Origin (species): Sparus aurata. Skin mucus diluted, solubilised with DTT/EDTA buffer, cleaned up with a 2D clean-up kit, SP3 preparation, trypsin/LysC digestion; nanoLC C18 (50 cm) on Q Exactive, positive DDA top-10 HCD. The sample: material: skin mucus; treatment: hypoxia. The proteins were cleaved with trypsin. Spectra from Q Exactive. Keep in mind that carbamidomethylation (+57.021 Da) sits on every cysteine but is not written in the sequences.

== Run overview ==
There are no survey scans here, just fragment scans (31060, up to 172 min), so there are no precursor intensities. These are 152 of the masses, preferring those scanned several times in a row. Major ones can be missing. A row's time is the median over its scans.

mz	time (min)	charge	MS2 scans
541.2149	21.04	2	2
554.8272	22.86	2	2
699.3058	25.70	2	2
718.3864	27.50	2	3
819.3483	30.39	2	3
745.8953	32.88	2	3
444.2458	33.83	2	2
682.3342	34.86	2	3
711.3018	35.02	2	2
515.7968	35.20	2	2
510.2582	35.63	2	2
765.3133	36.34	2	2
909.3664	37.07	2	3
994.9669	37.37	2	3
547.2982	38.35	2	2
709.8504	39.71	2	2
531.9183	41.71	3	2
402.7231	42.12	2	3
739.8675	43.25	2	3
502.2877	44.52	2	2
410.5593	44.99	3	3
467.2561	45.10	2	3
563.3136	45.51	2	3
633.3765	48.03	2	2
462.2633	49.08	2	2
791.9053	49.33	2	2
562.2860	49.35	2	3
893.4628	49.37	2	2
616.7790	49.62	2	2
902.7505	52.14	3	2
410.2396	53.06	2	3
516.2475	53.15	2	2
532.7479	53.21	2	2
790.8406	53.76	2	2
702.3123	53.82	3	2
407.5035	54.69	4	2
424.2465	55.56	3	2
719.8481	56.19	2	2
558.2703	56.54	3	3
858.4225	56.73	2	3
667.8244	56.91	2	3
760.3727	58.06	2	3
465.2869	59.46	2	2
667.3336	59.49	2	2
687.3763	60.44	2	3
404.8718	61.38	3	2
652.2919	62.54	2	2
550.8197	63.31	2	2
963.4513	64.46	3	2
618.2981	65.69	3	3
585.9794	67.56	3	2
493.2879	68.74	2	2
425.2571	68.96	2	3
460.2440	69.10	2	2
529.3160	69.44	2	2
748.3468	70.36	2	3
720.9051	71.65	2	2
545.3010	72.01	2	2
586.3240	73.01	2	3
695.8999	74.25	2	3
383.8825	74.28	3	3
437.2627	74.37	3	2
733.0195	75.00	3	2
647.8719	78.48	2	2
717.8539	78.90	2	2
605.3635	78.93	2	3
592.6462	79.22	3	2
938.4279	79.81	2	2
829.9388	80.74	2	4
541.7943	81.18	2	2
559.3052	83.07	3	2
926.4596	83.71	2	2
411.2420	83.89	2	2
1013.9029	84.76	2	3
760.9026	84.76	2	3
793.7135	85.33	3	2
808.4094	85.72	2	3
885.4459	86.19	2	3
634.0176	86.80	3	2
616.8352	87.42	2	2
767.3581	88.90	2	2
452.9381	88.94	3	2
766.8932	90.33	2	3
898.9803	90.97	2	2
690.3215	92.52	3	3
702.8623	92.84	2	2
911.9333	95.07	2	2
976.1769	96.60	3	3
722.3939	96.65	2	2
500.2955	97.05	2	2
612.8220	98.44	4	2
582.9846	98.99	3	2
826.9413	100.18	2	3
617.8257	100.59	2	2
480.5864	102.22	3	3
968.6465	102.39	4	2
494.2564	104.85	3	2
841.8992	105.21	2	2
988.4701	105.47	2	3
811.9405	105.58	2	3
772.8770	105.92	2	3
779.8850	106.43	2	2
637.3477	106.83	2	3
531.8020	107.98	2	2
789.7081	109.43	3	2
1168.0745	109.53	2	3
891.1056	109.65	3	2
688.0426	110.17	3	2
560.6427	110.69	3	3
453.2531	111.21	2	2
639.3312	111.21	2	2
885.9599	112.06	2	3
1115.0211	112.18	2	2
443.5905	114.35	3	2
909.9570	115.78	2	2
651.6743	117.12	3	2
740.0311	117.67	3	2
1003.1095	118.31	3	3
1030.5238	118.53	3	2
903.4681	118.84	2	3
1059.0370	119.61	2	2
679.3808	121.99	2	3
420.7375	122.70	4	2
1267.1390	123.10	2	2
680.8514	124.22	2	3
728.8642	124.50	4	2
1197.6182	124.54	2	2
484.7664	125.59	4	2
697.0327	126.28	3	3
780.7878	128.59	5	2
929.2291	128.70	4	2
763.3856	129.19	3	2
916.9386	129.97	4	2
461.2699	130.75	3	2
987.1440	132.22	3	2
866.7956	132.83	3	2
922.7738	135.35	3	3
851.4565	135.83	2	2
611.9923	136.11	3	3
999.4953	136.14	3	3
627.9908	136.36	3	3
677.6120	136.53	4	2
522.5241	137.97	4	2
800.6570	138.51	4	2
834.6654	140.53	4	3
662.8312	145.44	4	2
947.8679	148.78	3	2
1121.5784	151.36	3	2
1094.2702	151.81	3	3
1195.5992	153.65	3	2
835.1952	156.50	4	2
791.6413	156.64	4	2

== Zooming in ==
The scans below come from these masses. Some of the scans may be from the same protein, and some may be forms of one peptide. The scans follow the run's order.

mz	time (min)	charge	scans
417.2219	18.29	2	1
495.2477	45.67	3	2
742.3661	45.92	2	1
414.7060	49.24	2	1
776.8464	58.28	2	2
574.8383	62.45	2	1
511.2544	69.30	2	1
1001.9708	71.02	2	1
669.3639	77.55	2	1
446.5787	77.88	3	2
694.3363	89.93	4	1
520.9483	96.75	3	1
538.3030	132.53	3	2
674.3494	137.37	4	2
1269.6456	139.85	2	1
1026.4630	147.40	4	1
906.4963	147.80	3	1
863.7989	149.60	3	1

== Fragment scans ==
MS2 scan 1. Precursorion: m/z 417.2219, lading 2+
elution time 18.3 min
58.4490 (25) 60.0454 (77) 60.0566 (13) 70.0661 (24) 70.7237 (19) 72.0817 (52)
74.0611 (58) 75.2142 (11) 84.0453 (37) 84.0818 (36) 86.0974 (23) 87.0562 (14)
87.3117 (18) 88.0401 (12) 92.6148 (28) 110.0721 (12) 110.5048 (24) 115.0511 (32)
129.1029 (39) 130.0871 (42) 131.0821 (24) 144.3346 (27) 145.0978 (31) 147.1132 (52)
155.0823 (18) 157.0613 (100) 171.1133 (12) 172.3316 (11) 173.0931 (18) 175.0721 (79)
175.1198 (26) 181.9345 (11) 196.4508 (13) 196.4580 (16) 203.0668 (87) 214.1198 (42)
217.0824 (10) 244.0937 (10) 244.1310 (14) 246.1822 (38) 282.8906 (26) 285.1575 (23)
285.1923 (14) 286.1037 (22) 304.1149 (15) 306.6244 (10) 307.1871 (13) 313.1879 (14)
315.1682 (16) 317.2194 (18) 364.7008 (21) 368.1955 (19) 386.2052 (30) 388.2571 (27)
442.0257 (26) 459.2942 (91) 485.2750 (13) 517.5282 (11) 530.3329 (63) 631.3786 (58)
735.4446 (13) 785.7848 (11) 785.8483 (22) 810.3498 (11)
Peak identities: 147.1132 -> y1, 246.1822 -> y2, 317.2194 -> y3, 388.2571 -> y4, 459.2942 -> y5, 530.3329 -> y6, 631.3786 -> y7, 203.0668 -> b2, 304.1149 -> b3, 129.1029 -> y1-18, 130.0871 -> y1-17, 307.1871 -> y7-18^2, 364.7008 -> y8-18^2, 286.1037 -> b3-18, 60.0454 -> a1, 175.0721 -> a2, 145.0978 -> internal-TA-28, 155.0823 -> internal-TA-18, 171.1133 -> internal-AV, 173.0931 -> internal-TA, 214.1198 -> internal-AAA, 217.0824 -> internal-DT, 244.1310 -> internal-TAA, 285.1575 -> internal-AAAA, 313.1879 -> internal-AAAV, 315.1682 -> internal-TAAA, 72.0817 -> imm. V, 74.0611 -> imm. T, 84.0818 -> imm. K-17, 88.0401 -> imm. D
Assignment: SDTAAAAVK [near certain, 99%]

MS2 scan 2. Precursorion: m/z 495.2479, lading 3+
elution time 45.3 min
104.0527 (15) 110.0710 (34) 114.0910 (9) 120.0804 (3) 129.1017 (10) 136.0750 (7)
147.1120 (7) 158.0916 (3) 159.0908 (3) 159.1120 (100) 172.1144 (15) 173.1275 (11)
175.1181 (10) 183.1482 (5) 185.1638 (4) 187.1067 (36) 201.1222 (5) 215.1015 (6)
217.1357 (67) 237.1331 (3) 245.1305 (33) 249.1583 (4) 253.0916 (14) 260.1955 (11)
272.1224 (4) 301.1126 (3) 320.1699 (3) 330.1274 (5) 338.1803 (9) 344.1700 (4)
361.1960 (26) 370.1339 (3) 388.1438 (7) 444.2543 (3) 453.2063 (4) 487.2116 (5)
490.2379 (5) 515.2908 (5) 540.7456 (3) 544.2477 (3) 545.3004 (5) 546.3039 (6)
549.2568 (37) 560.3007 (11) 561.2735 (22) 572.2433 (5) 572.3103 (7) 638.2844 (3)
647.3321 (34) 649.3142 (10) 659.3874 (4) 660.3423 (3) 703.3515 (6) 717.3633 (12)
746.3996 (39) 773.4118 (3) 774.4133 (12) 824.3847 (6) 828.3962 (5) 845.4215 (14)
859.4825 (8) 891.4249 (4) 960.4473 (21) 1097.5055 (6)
Peak identities: 175.1181 -> y1, 361.1960 -> y2, 490.2379 -> y3, 561.2735 -> y4, 660.3423 -> y5, 717.3633 -> y6, 845.4215 -> y7, 960.4473 -> y8, 1097.5055 -> y9, 549.2568 -> y9^2, 649.3142 -> y11^2, 187.1067 -> b2, 824.3847 -> b8, 158.0916 -> y1-17, 344.1700 -> y2-17, 544.2477 -> y4-17, 828.3962 -> y7-17, 540.7456 -> y9-17^2, 159.1120 -> a2, 173.1275 -> internal-VT-28, 201.1222 -> internal-VT, 237.1331 -> internal-VH, 253.0916 -> internal-HD, 301.1126 -> internal-DQG, 320.1699 -> internal-TVH-18, 338.1803 -> internal-TVH, 453.2063 -> internal-TVHD, 110.0710 -> imm. H, 159.0908 -> imm. W
Assignment: SVTVHDQGVAEWR [near certain, 99%]
Likely also present: DVDLTATPR, 2+, precursor 494.26. Ions: 215.1015 -> b2, 330.1274 -> b3, 444.2543 -> y4, 545.3004 -> y5, 773.4118 -> y7

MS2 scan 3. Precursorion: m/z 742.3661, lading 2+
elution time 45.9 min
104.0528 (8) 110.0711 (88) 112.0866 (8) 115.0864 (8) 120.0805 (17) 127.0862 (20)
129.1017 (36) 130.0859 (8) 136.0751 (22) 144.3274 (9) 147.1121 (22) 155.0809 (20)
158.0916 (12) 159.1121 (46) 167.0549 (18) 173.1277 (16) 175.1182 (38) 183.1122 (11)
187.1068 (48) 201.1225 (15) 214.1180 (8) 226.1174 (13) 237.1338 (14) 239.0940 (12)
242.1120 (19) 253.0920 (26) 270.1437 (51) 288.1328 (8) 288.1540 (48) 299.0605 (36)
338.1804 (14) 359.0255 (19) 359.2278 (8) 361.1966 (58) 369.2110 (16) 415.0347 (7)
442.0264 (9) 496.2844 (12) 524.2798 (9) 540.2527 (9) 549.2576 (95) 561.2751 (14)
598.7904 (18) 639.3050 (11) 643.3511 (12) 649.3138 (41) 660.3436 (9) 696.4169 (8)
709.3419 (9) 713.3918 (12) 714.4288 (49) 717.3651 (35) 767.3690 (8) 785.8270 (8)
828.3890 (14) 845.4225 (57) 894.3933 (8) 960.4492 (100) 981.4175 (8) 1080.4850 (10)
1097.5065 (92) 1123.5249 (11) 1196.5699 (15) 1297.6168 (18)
Same neutral mass as scan 2, in a different charge state. The peaks in common include scan 2's y4, y5, y6, y7, y8, y9, y9^2 and y11^2.
Peak identities: 175.1182 -> y1, 361.1966 -> y2, 561.2751 -> y4, 660.3436 -> y5, 717.3651 -> y6, 845.4225 -> y7, 960.4492 -> y8, 1097.5065 -> y9, 549.2576 -> y9^2, 1196.5699 -> y10, 598.7904 -> y10^2, 1297.6168 -> y11, 649.3138 -> y11^2, 187.1068 -> b2, 288.1540 -> b3, 524.2798 -> b5, 639.3050 -> b6, 767.3690 -> b7, 1123.5249 -> b11, 158.0916 -> y1-17, 828.3890 -> y7-17, 1080.4850 -> y9-17, 540.2527 -> y9-18^2, 270.1437 -> b3-18, 369.2110 -> b4-18, 159.1121 -> a2, 496.2844 -> a5, 173.1277 -> internal-VT-28, 183.1122 -> internal-VT-18, 201.1225 -> internal-VT, 237.1338 -> internal-VH, 253.0920 -> internal-HD, 338.1804 -> internal-TVH, 110.0711 -> imm. H, 112.0866 -> imm. R-17
Assignment: SVTVHDQGVAEWR [near certain, 99%]

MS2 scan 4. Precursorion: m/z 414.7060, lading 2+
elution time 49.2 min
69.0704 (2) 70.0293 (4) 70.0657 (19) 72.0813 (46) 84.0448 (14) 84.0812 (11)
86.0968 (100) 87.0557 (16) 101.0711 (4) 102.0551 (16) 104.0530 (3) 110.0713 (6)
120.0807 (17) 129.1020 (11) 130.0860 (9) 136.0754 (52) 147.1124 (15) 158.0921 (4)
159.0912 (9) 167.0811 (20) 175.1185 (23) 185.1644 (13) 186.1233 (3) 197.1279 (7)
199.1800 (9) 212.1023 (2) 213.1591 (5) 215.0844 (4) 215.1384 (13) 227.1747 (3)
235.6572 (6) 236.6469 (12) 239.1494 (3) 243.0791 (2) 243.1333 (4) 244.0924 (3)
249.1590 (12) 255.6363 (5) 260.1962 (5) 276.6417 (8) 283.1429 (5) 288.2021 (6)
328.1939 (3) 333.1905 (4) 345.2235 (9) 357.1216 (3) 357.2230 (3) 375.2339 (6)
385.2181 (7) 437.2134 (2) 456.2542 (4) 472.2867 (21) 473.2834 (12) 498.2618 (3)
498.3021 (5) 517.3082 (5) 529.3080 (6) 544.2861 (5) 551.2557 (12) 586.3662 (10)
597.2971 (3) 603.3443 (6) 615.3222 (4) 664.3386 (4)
Peak identities: 175.1185 -> y1, 288.2021 -> y2, 375.2339 -> y3, 472.2867 -> y4, 236.6469 -> y4^2, 243.0791 -> b2, 357.1216 -> b3, 158.0921 -> y1-17, 357.2230 -> y3-18, 84.0448 -> a1, 215.0844 -> a2, 70.0657 -> imm. P, 86.0968 -> imm. L/I, 87.0557 -> imm. N, 101.0711 -> imm. Q, 104.0530 -> imm. M
Assignment: (pyro)-QMNPSIR [near certain, 99%]

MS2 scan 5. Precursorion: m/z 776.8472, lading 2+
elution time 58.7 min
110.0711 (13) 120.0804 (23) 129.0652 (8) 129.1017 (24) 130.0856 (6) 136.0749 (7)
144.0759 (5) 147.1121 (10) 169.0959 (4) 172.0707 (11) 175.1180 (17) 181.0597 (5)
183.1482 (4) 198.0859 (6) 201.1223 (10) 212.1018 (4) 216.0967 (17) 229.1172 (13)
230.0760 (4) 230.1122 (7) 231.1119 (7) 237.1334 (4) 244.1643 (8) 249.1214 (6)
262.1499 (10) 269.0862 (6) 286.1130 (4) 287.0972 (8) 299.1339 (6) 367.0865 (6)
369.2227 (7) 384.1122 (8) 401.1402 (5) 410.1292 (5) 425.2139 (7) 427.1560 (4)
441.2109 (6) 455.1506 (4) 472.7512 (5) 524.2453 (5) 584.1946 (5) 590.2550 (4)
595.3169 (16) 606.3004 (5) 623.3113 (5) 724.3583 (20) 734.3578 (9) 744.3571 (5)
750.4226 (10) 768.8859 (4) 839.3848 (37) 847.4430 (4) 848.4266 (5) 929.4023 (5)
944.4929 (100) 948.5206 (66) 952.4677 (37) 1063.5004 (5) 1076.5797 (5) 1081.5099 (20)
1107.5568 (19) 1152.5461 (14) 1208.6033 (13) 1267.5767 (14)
Peak identities: 175.1180 -> y1, 262.1499 -> y2, 425.2139 -> y3, 595.3169 -> y5, 724.3583 -> y6, 839.3848 -> y7, 952.4677 -> y8, 1081.5099 -> y9, 1152.5461 -> y10, 1267.5767 -> y11, 172.0707 -> b2, 286.1130 -> b3, 401.1402 -> b4, 1063.5004 -> y9-18, 269.0862 -> b3-17, 384.1122 -> b4-17, 455.1506 -> b5-17, 584.1946 -> b6-17, 144.0759 -> a2, 287.0972 -> internal-GND, 136.0749 -> imm. Y
Assignment: NGNDAEIDEGLYSR [near certain, 99%]

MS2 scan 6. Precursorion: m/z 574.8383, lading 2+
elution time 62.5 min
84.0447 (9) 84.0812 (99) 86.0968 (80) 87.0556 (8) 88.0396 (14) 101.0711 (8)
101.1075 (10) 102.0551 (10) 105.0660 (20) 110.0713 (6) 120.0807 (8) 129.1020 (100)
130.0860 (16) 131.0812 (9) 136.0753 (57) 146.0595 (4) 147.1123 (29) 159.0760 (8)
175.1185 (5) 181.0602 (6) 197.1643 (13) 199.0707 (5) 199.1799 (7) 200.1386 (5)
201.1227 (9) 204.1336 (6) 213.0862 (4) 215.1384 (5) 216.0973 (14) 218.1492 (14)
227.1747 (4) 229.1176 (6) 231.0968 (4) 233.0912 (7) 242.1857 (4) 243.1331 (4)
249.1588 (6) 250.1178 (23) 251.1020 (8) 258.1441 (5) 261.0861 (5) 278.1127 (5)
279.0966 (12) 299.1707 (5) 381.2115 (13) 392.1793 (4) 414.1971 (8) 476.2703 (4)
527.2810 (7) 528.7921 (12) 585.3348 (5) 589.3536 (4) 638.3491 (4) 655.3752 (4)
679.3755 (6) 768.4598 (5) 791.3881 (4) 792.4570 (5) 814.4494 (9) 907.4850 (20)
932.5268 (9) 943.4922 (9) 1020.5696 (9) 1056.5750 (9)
Peak identities: 147.1123 -> y1, 218.1492 -> y2, 381.2115 -> y3, 679.3755 -> y6, 792.4570 -> y7, 907.4850 -> y8, 1020.5696 -> y9, 242.1857 -> b2, 655.3752 -> b6, 768.4598 -> b7, 129.1020 -> y1-18, 130.0860 -> y1-17, 200.1386 -> y2-18, 201.1227 -> y2-17, 638.3491 -> b6-17, 101.1075 -> a1, 299.1707 -> internal-LAN, 414.1971 -> internal-DLAN, 84.0812 -> imm. K-17, 86.0968 -> imm. L/I, 87.0556 -> imm. N, 88.0396 -> imm. D, 136.0753 -> imm. Y
Assignment: KIDLANIYAK [likely, 70%] / KIDLANLYAK [long shot, 30%]
Leucine and isoleucine cannot be told apart here.

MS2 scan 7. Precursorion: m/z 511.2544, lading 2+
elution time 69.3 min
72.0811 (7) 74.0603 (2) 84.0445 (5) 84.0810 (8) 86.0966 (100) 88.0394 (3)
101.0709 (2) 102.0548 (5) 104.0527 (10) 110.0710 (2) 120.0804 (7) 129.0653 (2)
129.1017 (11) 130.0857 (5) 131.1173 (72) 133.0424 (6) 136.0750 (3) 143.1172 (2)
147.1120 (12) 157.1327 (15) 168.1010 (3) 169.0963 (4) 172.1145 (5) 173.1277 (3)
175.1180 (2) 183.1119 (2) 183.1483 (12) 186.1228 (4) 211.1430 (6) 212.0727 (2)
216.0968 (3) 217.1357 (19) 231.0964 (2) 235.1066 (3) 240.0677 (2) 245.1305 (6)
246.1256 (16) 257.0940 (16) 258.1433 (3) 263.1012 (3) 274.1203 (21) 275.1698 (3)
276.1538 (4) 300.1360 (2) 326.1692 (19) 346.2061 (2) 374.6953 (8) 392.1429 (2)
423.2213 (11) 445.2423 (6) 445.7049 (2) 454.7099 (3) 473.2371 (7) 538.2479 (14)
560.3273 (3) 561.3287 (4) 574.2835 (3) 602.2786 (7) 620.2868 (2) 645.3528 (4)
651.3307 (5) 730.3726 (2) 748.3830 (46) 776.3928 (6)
Peak identities: 147.1120 -> y1, 276.1538 -> y2, 423.2213 -> y3, 538.2479 -> y4, 651.3307 -> y5, 326.1692 -> y5^2, 748.3830 -> y6, 374.6953 -> y6^2, 454.7099 -> y7^2, 274.1203 -> b2, 129.1017 -> y1-18, 130.0857 -> y1-17, 258.1433 -> y2-18, 730.3726 -> y6-18, 445.7049 -> y7-18^2, 246.1256 -> a2, 183.1483 -> internal-PI-28, 211.1430 -> internal-PI, 235.1066 -> internal-DF-28, 263.1012 -> internal-DF, 392.1429 -> internal-DFE, 473.2371 -> internal-PIDF, 602.2786 -> internal-PIDFE, 84.0445 -> imm. E-18, 84.0810 -> imm. K-17, 86.0966 -> imm. L/I, 88.0394 -> imm. D, 102.0548 -> imm. E, 120.0804 -> imm. F, 133.0424 -> imm. C(cam)
Assignment: LCPIDFEK [near certain, 99%]

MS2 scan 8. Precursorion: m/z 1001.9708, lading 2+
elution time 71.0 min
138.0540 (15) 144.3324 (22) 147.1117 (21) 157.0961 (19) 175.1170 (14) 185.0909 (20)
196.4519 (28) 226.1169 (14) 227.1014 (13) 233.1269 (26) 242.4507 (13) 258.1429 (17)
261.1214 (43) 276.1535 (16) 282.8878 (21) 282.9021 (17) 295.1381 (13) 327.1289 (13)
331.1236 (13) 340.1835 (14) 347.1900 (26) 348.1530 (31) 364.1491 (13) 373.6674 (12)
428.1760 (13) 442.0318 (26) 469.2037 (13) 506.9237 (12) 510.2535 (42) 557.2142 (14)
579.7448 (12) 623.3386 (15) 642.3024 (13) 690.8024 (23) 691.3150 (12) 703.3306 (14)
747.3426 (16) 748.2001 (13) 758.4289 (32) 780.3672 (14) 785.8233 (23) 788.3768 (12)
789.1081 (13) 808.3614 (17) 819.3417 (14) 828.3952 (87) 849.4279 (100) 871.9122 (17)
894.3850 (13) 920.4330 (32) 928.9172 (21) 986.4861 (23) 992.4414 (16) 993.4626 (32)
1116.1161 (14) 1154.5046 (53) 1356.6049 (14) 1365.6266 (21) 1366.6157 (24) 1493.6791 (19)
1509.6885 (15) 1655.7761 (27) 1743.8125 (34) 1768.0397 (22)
Peak identities: 147.1117 -> y1, 276.1535 -> y2, 347.1900 -> y3, 510.2535 -> y4, 623.3386 -> y5, 849.4279 -> y7, 986.4861 -> y8, 1655.7761 -> y14, 828.3952 -> y14^2, 871.9122 -> y15^2, 920.4330 -> y16^2, 261.1214 -> b2, 348.1530 -> b3, 1154.5046 -> b10, 690.8024 -> b12^2, 1493.6791 -> b13, 747.3426 -> b13^2, 928.9172 -> b16^2, 258.1429 -> y2-18, 233.1269 -> a2, 993.4626 -> precursor-17^2, 157.0961 -> internal-PS-28, 185.0909 -> internal-PS, 227.1014 -> internal-PE, 331.1236 -> internal-SQD, 340.1835 -> internal-PEI, 364.1491 -> internal-YAE, 428.1760 -> internal-PSQD, 557.2142 -> internal-PSQDE
Assignment: YPSPSQDELHPEIYAEK [near certain, 99%]

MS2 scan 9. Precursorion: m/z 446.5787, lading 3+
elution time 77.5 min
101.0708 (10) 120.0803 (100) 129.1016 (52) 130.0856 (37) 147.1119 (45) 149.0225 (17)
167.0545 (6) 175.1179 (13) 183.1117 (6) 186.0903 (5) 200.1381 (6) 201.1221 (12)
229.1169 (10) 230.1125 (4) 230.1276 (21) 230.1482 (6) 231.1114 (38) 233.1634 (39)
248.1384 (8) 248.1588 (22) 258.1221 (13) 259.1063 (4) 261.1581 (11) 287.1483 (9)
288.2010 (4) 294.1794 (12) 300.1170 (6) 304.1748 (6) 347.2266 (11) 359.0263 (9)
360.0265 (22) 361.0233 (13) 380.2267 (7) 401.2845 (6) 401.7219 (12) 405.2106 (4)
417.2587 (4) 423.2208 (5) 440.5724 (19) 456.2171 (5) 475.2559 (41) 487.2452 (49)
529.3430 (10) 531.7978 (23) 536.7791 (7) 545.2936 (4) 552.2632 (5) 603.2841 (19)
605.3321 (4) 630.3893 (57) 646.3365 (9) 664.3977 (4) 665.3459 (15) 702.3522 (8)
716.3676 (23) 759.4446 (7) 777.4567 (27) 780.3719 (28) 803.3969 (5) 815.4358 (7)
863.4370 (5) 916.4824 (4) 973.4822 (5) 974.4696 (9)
Peak identities: 147.1119 -> y1, 248.1588 -> y2, 347.2266 -> y3, 646.3365 -> y6, 401.7219 -> y7^2, 475.2559 -> y8^2, 531.7978 -> y9^2, 605.3321 -> y10^2, 129.1016 -> y1-18, 130.0856 -> y1-17, 230.1482 -> y2-18, 258.1221 -> b2-18, 259.1063 -> b2-17, 973.4822 -> b8-18, 974.4696 -> b8-17, 487.2452 -> b8-18^2, 536.7791 -> b9-18^2, 101.0708 -> a1, 248.1384 -> a2, 440.5724 -> precursor-18^3, 183.1117 -> internal-VT-18, 201.1221 -> internal-VT, 300.1170 -> internal-PSD, 304.1748 -> internal-FR, 417.2587 -> internal-LFR, 456.2171 -> internal-RPSD, 120.0803 -> imm. F
Assignment: QFLFRPSDVTK [near certain, 99%]
Likely also present: IFTQLIR, 2+, precursor 445.78. Ions: 175.1179 -> y1, 261.1581 -> b2, 288.2010 -> y2, 401.2845 -> y3, 529.3430 -> y4, 630.3893 -> y5, 777.4567 -> y6

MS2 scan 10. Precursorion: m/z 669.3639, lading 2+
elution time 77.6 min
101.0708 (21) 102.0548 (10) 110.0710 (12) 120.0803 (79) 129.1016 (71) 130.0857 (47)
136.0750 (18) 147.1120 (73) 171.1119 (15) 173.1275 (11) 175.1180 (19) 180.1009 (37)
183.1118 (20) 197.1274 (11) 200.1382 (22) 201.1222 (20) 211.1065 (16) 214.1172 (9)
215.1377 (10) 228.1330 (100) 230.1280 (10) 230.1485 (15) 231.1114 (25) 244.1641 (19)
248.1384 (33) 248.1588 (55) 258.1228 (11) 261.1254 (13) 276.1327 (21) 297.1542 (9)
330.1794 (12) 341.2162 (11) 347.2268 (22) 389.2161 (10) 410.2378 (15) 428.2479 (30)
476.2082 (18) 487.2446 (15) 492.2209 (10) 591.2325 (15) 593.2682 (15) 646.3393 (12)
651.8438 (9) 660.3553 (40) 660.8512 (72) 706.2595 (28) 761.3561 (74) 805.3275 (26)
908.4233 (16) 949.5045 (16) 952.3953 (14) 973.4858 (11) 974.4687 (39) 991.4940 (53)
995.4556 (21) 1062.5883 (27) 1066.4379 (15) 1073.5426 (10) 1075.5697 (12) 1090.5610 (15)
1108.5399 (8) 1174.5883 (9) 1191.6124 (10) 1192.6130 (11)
Same neutral mass as scan 9, at another charge and at about the same time. Shared peaks include scan 9's y1, y2, y3 and y6.
Peak identities: 147.1120 -> y1, 248.1588 -> y2, 347.2268 -> y3, 646.3393 -> y6, 949.5045 -> y8, 1062.5883 -> y9, 276.1327 -> b2, 389.2161 -> b3, 991.4940 -> b8, 1090.5610 -> b9, 1191.6124 -> b10, 129.1016 -> y1-18, 130.0857 -> y1-17, 230.1485 -> y2-18, 258.1228 -> b2-18, 973.4858 -> b8-18, 974.4687 -> b8-17, 487.2446 -> b8-18^2, 1073.5426 -> b9-17, 1174.5883 -> b10-17, 101.0708 -> a1, 248.1384 -> a2, 660.3553 -> precursor-18^2, 660.8512 -> precursor-17^2, 173.1275 -> internal-VT-28, 183.1118 -> internal-VT-18, 201.1222 -> internal-VT, 120.0803 -> imm. F, 1192.6130 -> b10 isotope
Assignment: QFLFRPSDVTK [near certain, 99%]
Likely also present: LNISFPATGCQK, 2+, precursor 668.34. Ions: 228.1330 -> b2, 341.2162 -> b3, 428.2479 -> b4, 492.2209 -> y4, 593.2682 -> y5, 761.3561 -> y7, 908.4233 -> y8, 995.4556 -> y9, 1108.5399 -> y10

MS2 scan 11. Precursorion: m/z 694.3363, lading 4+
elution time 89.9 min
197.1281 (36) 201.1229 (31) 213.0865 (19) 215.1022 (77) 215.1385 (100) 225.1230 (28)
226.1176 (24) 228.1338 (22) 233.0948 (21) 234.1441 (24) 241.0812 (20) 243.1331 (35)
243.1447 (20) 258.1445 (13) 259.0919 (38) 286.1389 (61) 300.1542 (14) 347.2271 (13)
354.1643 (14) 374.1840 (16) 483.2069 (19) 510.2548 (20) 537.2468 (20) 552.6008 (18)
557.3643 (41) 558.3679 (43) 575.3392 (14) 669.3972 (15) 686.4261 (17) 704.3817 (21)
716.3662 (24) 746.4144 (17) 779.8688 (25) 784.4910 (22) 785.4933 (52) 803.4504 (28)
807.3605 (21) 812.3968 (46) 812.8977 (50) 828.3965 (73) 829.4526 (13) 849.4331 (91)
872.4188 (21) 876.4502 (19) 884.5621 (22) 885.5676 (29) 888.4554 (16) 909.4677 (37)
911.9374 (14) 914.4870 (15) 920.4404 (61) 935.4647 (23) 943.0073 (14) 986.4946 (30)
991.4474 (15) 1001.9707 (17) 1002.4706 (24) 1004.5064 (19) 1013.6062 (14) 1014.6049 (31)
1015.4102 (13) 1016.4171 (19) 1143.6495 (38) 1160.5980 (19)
Against scan 8, the neutral mass is about 771.39 Da heavier. Recurring here: scan 8's y4, y7, y8, y14^2 and y16^2.
Peak identities: 510.2548 -> y4, 849.4331 -> y7, 986.4946 -> y8, 779.8688 -> y13^2, 828.3965 -> y14^2, 552.6008 -> y14^3, 920.4404 -> y16^2, 1001.9707 -> y17^2, 215.1022 -> b2, 286.1389 -> b3, 935.4647 -> b8, 258.1445 -> a3, 300.1542 -> internal-DAL, 374.1840 -> internal-MNK, 537.2468 -> internal-MNKY, 1002.4706 -> y17^2 isotope
Assignment: VDALMNKYPSPSQDELHPEIYAEK [very likely, 90%]

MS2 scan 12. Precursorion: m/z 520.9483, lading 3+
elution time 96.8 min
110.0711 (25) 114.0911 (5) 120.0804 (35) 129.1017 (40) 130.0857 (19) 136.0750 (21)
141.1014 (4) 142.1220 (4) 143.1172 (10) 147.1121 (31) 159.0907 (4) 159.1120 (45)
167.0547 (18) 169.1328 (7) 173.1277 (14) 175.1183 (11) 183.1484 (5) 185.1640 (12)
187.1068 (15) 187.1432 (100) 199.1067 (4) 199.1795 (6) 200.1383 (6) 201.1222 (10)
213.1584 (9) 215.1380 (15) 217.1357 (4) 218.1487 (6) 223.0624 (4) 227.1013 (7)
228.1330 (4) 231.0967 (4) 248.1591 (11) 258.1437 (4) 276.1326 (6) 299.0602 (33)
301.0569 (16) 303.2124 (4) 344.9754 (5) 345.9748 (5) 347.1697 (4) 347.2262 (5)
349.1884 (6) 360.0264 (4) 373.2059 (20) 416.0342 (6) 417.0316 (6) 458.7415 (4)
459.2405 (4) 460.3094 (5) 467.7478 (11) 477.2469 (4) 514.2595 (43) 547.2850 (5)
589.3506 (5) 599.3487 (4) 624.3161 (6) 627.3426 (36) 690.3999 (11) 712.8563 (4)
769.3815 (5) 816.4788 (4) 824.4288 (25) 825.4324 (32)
Peak identities: 147.1121 -> y1, 248.1591 -> y2, 347.2262 -> y3, 460.3094 -> y4, 589.3506 -> y5, 690.3999 -> y6, 467.7478 -> y8^2, 514.2595 -> b4, 627.3426 -> b5, 129.1017 -> y1-18, 130.0857 -> y1-17, 458.7415 -> y8-18^2, 599.3487 -> a5, 459.2405 -> y8-18^2 isotope
Assignment: ERLDLPM(ox)TEIVTK [near certain, 99%]
Likely also present: TISLFQAMK, 2+, precursor 519.79. Ions: 215.1380 -> b2, 349.1884 -> y3, 477.2469 -> y4, 624.3161 -> y5, 824.4288 -> y7

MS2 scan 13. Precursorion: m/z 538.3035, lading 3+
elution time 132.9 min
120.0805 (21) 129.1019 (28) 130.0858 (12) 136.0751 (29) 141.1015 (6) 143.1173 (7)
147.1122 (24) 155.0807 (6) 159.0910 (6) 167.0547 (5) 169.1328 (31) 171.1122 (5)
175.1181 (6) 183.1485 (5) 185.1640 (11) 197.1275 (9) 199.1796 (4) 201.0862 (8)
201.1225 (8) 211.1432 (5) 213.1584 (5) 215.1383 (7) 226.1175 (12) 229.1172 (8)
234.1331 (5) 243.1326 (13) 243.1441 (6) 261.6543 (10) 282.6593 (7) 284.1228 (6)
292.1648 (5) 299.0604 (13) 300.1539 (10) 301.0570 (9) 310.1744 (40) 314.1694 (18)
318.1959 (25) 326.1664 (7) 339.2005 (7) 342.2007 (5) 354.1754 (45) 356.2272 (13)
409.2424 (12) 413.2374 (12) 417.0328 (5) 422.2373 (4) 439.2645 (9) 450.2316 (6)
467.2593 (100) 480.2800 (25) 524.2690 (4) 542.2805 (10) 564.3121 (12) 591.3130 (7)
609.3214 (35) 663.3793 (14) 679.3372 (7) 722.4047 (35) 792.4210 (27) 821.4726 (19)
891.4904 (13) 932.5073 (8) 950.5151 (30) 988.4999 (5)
Peak identities: 147.1122 -> y1, 310.1744 -> y2, 409.2424 -> y3, 480.2800 -> y4, 609.3214 -> y5, 722.4047 -> y6, 821.4726 -> y7, 950.5151 -> y8, 211.1432 -> b2, 339.2005 -> b4, 467.2593 -> b5, 564.3121 -> b6, 663.3793 -> b7, 792.4210 -> b8, 891.4904 -> b9, 129.1019 -> y1-18, 130.0858 -> y1-17, 292.1648 -> y2-18, 591.3130 -> y5-18, 932.5073 -> y8-18, 450.2316 -> b5-17, 183.1485 -> a2, 439.2645 -> a5, 143.1173 -> internal-AV-28, 155.0807 -> internal-PG, 169.1328 -> internal-PV-28, 171.1122 -> internal-AV, 185.1640 -> internal-VL-28, 197.1275 -> internal-PV, 201.0862 -> internal-EA, 201.1225 -> internal-VE-28, 213.1584 -> internal-VL, 215.1383 -> internal-LE-28, 226.1175 -> internal-QP, 229.1172 -> internal-VE, 243.1326 -> internal-LE, 300.1539 -> internal-EAV, 314.1694 -> internal-LEA, 342.2007 -> internal-EVL, 354.1754 -> internal-PGAQ, 413.2374 -> internal-VLEA, 136.0751 -> imm. Y
Assignment: LPGAQPVEVLEAVYK [near certain, 98%]

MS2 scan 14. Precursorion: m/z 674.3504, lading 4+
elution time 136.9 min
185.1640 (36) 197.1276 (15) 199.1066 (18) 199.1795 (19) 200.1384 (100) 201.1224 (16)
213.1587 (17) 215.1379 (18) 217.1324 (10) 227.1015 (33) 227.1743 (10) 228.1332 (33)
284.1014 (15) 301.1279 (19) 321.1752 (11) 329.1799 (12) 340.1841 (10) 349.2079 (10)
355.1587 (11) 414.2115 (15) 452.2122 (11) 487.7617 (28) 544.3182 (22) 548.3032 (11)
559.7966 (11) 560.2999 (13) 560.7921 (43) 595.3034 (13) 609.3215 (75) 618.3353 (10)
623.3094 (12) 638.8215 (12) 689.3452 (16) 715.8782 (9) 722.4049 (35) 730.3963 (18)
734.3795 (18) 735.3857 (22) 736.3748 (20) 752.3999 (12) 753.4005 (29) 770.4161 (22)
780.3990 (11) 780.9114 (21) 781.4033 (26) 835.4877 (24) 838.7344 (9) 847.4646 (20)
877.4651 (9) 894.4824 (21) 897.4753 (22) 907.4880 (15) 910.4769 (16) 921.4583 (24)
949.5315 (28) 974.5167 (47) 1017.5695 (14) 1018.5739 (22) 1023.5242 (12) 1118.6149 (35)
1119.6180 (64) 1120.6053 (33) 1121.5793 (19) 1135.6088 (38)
Peak identities: 544.3182 -> y5, 730.3963 -> y6, 877.4651 -> y7, 974.5167 -> y8, 487.7617 -> y8^2, 595.3034 -> y11^2, 638.8215 -> y12^2, 689.3452 -> y13^2, 753.4005 -> b6, 735.3857 -> b6-18, 736.3748 -> b6-17
Assignment: QLLHNFPPEQLTSSGAPFWSGPKR [very likely, 90%]
Likely also present: LLPELYNMVVR, 2+, precursor 673.88. Ions: 227.1743 -> b2, 618.3353 -> y5, 781.4033 -> y6, 894.4824 -> y7, 1023.5242 -> y8

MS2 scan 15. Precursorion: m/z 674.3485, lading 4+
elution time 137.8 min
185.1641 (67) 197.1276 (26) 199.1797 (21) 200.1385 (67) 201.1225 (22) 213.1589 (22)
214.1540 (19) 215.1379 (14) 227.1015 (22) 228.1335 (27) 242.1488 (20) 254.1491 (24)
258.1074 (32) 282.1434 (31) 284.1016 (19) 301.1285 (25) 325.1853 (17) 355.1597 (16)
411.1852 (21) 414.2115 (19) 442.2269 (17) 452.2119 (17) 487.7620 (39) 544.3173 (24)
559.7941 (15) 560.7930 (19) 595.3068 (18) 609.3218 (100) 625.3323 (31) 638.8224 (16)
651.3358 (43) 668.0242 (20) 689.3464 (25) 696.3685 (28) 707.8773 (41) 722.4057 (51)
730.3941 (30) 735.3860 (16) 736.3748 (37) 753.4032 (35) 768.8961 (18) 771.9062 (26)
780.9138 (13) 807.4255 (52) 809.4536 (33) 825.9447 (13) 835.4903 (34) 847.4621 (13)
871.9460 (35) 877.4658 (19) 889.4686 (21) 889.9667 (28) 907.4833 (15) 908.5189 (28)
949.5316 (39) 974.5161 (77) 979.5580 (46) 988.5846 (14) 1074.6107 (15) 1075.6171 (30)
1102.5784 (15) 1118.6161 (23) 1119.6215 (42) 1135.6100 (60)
Same precursor as scan 14. The peaks in common include scan 14's y5, y6, y7, y8, y8^2, y11^2, y12^2 and y13^2.
Peak identities: 544.3173 -> y5, 730.3941 -> y6, 877.4658 -> y7, 974.5161 -> y8, 487.7620 -> y8^2, 1102.5784 -> y10, 595.3068 -> y11^2, 638.8224 -> y12^2, 689.3464 -> y13^2, 242.1488 -> b2, 753.4032 -> b6, 735.3860 -> b6-18, 736.3748 -> b6-17, 214.1540 -> a2, 355.1597 -> internal-PEQ, 452.2119 -> internal-PPEQ
Assignment: QLLHNFPPEQLTSSGAPFWSGPKR [very likely, 90%]

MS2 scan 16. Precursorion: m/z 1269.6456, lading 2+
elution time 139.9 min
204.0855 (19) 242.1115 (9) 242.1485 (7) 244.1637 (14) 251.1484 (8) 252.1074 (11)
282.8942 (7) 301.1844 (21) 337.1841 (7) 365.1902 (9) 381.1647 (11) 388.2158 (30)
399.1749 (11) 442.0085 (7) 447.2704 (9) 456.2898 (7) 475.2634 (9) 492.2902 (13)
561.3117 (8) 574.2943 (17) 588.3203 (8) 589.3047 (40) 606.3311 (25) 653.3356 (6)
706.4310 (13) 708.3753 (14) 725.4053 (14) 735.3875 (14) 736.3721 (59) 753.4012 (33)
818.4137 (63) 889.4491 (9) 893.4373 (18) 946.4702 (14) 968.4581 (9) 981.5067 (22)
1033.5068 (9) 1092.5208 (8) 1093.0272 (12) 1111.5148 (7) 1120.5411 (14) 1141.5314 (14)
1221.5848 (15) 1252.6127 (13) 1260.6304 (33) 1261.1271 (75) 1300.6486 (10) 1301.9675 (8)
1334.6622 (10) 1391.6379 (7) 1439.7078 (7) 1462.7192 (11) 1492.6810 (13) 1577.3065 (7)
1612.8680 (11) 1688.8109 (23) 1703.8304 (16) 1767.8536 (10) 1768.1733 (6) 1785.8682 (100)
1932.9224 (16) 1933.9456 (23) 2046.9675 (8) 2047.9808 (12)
Against scan 15, the neutral mass is about 156.09 Da lighter. Shared peaks include that scan's b2 and b6. Moved by the same mass: scan 15's y6 to 574.2943 (y5 here), y8 to 818.4137 (y7 here), y10 to 946.4702 (y9 here).
Peak identities: 244.1637 -> y2, 301.1844 -> y3, 388.2158 -> y4, 574.2943 -> y5, 818.4137 -> y7, 889.4491 -> y8, 946.4702 -> y9, 1033.5068 -> y10, 1120.5411 -> y11, 1221.5848 -> y12, 1334.6622 -> y13, 1462.7192 -> y14, 1688.8109 -> y16, 1785.8682 -> y17, 893.4373 -> y17^2, 1932.9224 -> y18, 2046.9675 -> y19, 1092.5208 -> y20^2, 242.1485 -> b2, 492.2902 -> b4, 606.3311 -> b5, 753.4012 -> b6, 1767.8536 -> y17-18, 475.2634 -> b4-17, 588.3203 -> b5-18, 589.3047 -> b5-17, 735.3875 -> b6-18, 736.3721 -> b6-17, 1300.6486 -> b11-17, 1703.8304 -> b16-17, 725.4053 -> a6, 1260.6304 -> precursor-18^2, 1261.1271 -> precursor-17^2, 242.1115 -> internal-SGP, 251.1484 -> internal-LH, 252.1074 -> internal-HN, 365.1902 -> internal-LHN, 399.1749 -> internal-HNF, 1093.0272 -> y20^2 isotope, 2047.9808 -> y19 isotope
Assignment: QLLHNFPPEQLTSSGAPFWSGPK [near certain, 99%]

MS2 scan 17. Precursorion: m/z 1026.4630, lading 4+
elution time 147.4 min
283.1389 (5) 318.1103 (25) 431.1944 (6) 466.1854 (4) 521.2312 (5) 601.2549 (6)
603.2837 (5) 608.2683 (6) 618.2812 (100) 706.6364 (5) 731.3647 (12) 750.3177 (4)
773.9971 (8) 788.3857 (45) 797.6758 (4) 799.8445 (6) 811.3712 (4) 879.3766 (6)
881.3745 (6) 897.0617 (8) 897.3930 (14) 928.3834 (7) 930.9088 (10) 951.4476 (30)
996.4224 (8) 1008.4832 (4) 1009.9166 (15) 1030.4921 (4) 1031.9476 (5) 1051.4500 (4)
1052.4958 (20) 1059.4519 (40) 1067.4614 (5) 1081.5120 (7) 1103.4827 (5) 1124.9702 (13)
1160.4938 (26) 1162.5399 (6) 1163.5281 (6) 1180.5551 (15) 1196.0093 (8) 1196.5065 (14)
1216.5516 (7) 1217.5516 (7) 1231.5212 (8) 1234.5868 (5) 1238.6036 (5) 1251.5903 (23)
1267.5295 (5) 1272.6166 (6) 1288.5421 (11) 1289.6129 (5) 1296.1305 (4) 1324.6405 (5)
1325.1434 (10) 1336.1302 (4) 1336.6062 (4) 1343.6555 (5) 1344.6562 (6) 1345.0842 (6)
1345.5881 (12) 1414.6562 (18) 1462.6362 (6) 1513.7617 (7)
Peak identities: 521.2312 -> y5, 618.2812 -> y6, 731.3647 -> y7, 788.3857 -> y8, 951.4476 -> y9, 1052.4958 -> y10, 1180.5551 -> y11, 1251.5903 -> y12, 1414.6562 -> y13, 466.1854 -> b4, 1009.9166 -> b17^2, 1059.4519 -> b18^2, 706.6364 -> b18^3, 1124.9702 -> b19^2, 750.3177 -> b19^3, 1160.4938 -> b20^2, 773.9971 -> b20^3, 1196.0093 -> b21^2, 797.6758 -> b21^3, 1231.5212 -> b22^2, 1288.5421 -> b23^2, 1345.0842 -> b24^2, 897.0617 -> b24^3, 601.2549 -> y6-17, 1163.5281 -> y11-17, 897.3930 -> b24^3 isotope, 1196.5065 -> b21^2 isotope, 1345.5881 -> b24^2 isotope
Assignment: CPHALDFSTSNELHMDYVMAAANLYAQTYGLPGSSDR [near certain, 99%]

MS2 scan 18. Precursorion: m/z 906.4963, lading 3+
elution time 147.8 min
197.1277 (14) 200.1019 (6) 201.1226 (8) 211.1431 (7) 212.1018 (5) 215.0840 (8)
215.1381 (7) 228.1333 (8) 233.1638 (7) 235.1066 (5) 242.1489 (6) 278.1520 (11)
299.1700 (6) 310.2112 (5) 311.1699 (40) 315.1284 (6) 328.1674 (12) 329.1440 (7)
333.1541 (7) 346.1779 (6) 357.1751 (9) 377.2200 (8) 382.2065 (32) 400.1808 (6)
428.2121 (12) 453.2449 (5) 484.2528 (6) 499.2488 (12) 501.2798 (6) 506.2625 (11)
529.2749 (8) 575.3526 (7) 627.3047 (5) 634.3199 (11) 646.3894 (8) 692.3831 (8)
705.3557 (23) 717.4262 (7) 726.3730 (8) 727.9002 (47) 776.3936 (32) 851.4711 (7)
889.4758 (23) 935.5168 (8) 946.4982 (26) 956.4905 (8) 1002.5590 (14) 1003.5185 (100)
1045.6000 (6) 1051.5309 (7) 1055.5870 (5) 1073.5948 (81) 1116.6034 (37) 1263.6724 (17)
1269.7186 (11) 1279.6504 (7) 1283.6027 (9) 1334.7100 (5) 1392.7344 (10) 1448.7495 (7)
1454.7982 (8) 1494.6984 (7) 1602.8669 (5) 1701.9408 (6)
Peak identities: 278.1520 -> y2, 377.2200 -> y3, 506.2625 -> y4, 634.3199 -> y5, 705.3557 -> y6, 776.3936 -> y7, 946.4982 -> y9, 1003.5185 -> y10, 1116.6034 -> y11, 1263.6724 -> y12, 1334.7100 -> y13, 1448.7495 -> y14, 575.3526 -> b5, 646.3894 -> b6, 717.4262 -> b7, 889.4758 -> b9, 1002.5590 -> b10, 1073.5948 -> b11, 1269.7186 -> b13, 692.3831 -> b14^2, 1454.7982 -> b15, 727.9002 -> b15^2, 1055.5870 -> b11-18, 1045.6000 -> a11, 197.1277 -> internal-PV, 200.1019 -> internal-AQ, 201.1226 -> internal-LS, 228.1333 -> internal-IGG, 235.1066 -> internal-SF, 242.1489 -> internal-VAA, 299.1700 -> internal-VAAG, 311.1699 -> internal-PVN, 315.1284 -> internal-AAGD, 329.1440 -> internal-AQE, 333.1541 -> internal-NAF, 357.1751 -> internal-QEV, 382.2065 -> internal-APVN, 400.1808 -> internal-AAQE, 428.2121 -> internal-AQEV, 529.2749 -> internal-PVNAF
Assignment: KLSFVAAGDLAPVNAFIGGLAAQEVMK [near certain, 99%]

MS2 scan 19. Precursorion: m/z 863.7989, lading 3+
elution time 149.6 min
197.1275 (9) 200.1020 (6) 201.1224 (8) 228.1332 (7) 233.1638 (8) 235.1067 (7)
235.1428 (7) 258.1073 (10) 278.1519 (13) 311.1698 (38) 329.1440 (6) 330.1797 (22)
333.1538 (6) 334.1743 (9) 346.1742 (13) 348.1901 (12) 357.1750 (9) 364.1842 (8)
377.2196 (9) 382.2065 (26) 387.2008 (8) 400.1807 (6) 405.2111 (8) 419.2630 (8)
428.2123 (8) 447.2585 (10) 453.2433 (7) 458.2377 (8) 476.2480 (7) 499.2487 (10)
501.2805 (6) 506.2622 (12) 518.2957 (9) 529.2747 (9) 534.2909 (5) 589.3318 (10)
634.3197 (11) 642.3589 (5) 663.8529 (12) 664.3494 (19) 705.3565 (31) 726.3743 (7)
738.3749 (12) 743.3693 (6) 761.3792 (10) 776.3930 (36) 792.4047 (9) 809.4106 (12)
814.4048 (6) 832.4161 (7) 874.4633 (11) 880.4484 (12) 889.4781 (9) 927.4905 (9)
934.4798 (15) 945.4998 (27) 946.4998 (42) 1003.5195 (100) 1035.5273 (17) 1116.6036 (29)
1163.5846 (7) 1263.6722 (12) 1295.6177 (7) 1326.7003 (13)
Compared with scan 18, this peptide measures about 128.09 Da lighter. The peaks in common include that scan's y4, y5, y6, y7, y9, y10, y11 and y12. Shifted by that mass: that scan's b5 to 447.2585 (b4 here), b6 to 518.2957 (b5 here), b7 to 589.3318 (b6 here), b9 to 761.3792 (b8 here), b10 to 874.4633 (b9 here).
Peak identities: 278.1519 -> y2, 377.2196 -> y3, 506.2622 -> y4, 634.3197 -> y5, 705.3565 -> y6, 776.3930 -> y7, 889.4781 -> y8, 946.4998 -> y9, 1003.5195 -> y10, 1116.6036 -> y11, 1263.6722 -> y12, 201.1224 -> b2, 348.1901 -> b3, 447.2585 -> b4, 518.2957 -> b5, 589.3318 -> b6, 761.3792 -> b8, 874.4633 -> b9, 945.4998 -> b10, 1326.7003 -> b14, 330.1797 -> b3-18, 743.3693 -> b8-18, 927.4905 -> b10-18, 419.2630 -> a4, 197.1275 -> internal-PV, 200.1020 -> internal-AQ, 228.1332 -> internal-IGG, 235.1067 -> internal-SF, 258.1073 -> internal-QE, 311.1698 -> internal-PVN, 329.1440 -> internal-AQE, 333.1538 -> internal-NAF, 334.1743 -> internal-SFV, 357.1750 -> internal-QEV, 382.2065 -> internal-APVN, 400.1807 -> internal-AAQE, 405.2111 -> internal-SFVA, 428.2123 -> internal-AQEV, 529.2747 -> internal-PVNAF, 642.3589 -> internal-PVNAFI
Assignment: LSFVAAGDLAPVNAFIGGLAAQEVMK [near certain, 99%]

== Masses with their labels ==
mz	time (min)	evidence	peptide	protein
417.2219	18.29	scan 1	SDTAAAAVK	uba1
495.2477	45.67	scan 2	SVTVHDQGVAEWR	uba1
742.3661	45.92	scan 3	SVTVHDQGVAEWR	uba1
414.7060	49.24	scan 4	(pyro)-QMNPSIR	uba1
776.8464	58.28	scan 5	NGNDAEIDEGLYSR	uba1
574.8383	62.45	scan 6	KIDLANIYAK (I or L uncertain)	Interferon-induced protein with tetratricopeptide repeats 1-like (A0A671URK2)
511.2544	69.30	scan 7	LCPIDFEK	uba1
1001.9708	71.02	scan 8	YPSPSQDELHPEIYAEK	Interferon-induced protein with tetratricopeptide repeats 1-like (A0A671URK2)
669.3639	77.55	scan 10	QFLFRPSDVTK	uba1
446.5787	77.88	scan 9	QFLFRPSDVTK	uba1
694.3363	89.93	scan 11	VDALMNKYPSPSQDELHPEIYAEK	Interferon-induced protein with tetratricopeptide repeats 1-like (A0A671URK2)
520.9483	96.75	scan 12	ERLDLPM(ox)TEIVTK	uba1
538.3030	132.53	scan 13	LPGAQPVEVLEAVYK	uba1
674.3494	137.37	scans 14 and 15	QLLHNFPPEQLTSSGAPFWSGPKR	uba1
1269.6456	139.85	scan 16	QLLHNFPPEQLTSSGAPFWSGPK	uba1
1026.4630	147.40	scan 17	CPHALDFSTSNELHMDYVMAAANLYAQTYGLPGSSDR	uba1
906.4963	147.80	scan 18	KLSFVAAGDLAPVNAFIGGLAAQEVMK	uba1
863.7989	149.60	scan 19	LSFVAAGDLAPVNAFIGGLAAQEVMK	uba1

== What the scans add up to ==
- Scans 1, 2, 3, 4, 5, 7, 9, 10, 12, 13, 14, 15, 16, 17, 18 and 19: 13 peptides of E1 ubiquitin-activating enzyme (uba1, A0A671UQN0). These scans cover residues 77-90, 131-143, 418-444, 549-559, 562-577, 712-726, 757-817, 876-883 and 1041-1053 of its 1090 residues.
- Scans 6, 8 and 11: 3 peptides of Interferon-induced protein with tetratricopeptide repeats 1-like (LOC115590993, A0A671URK2). These scans cover residues 120-143 and 332-341 of its 436 residues.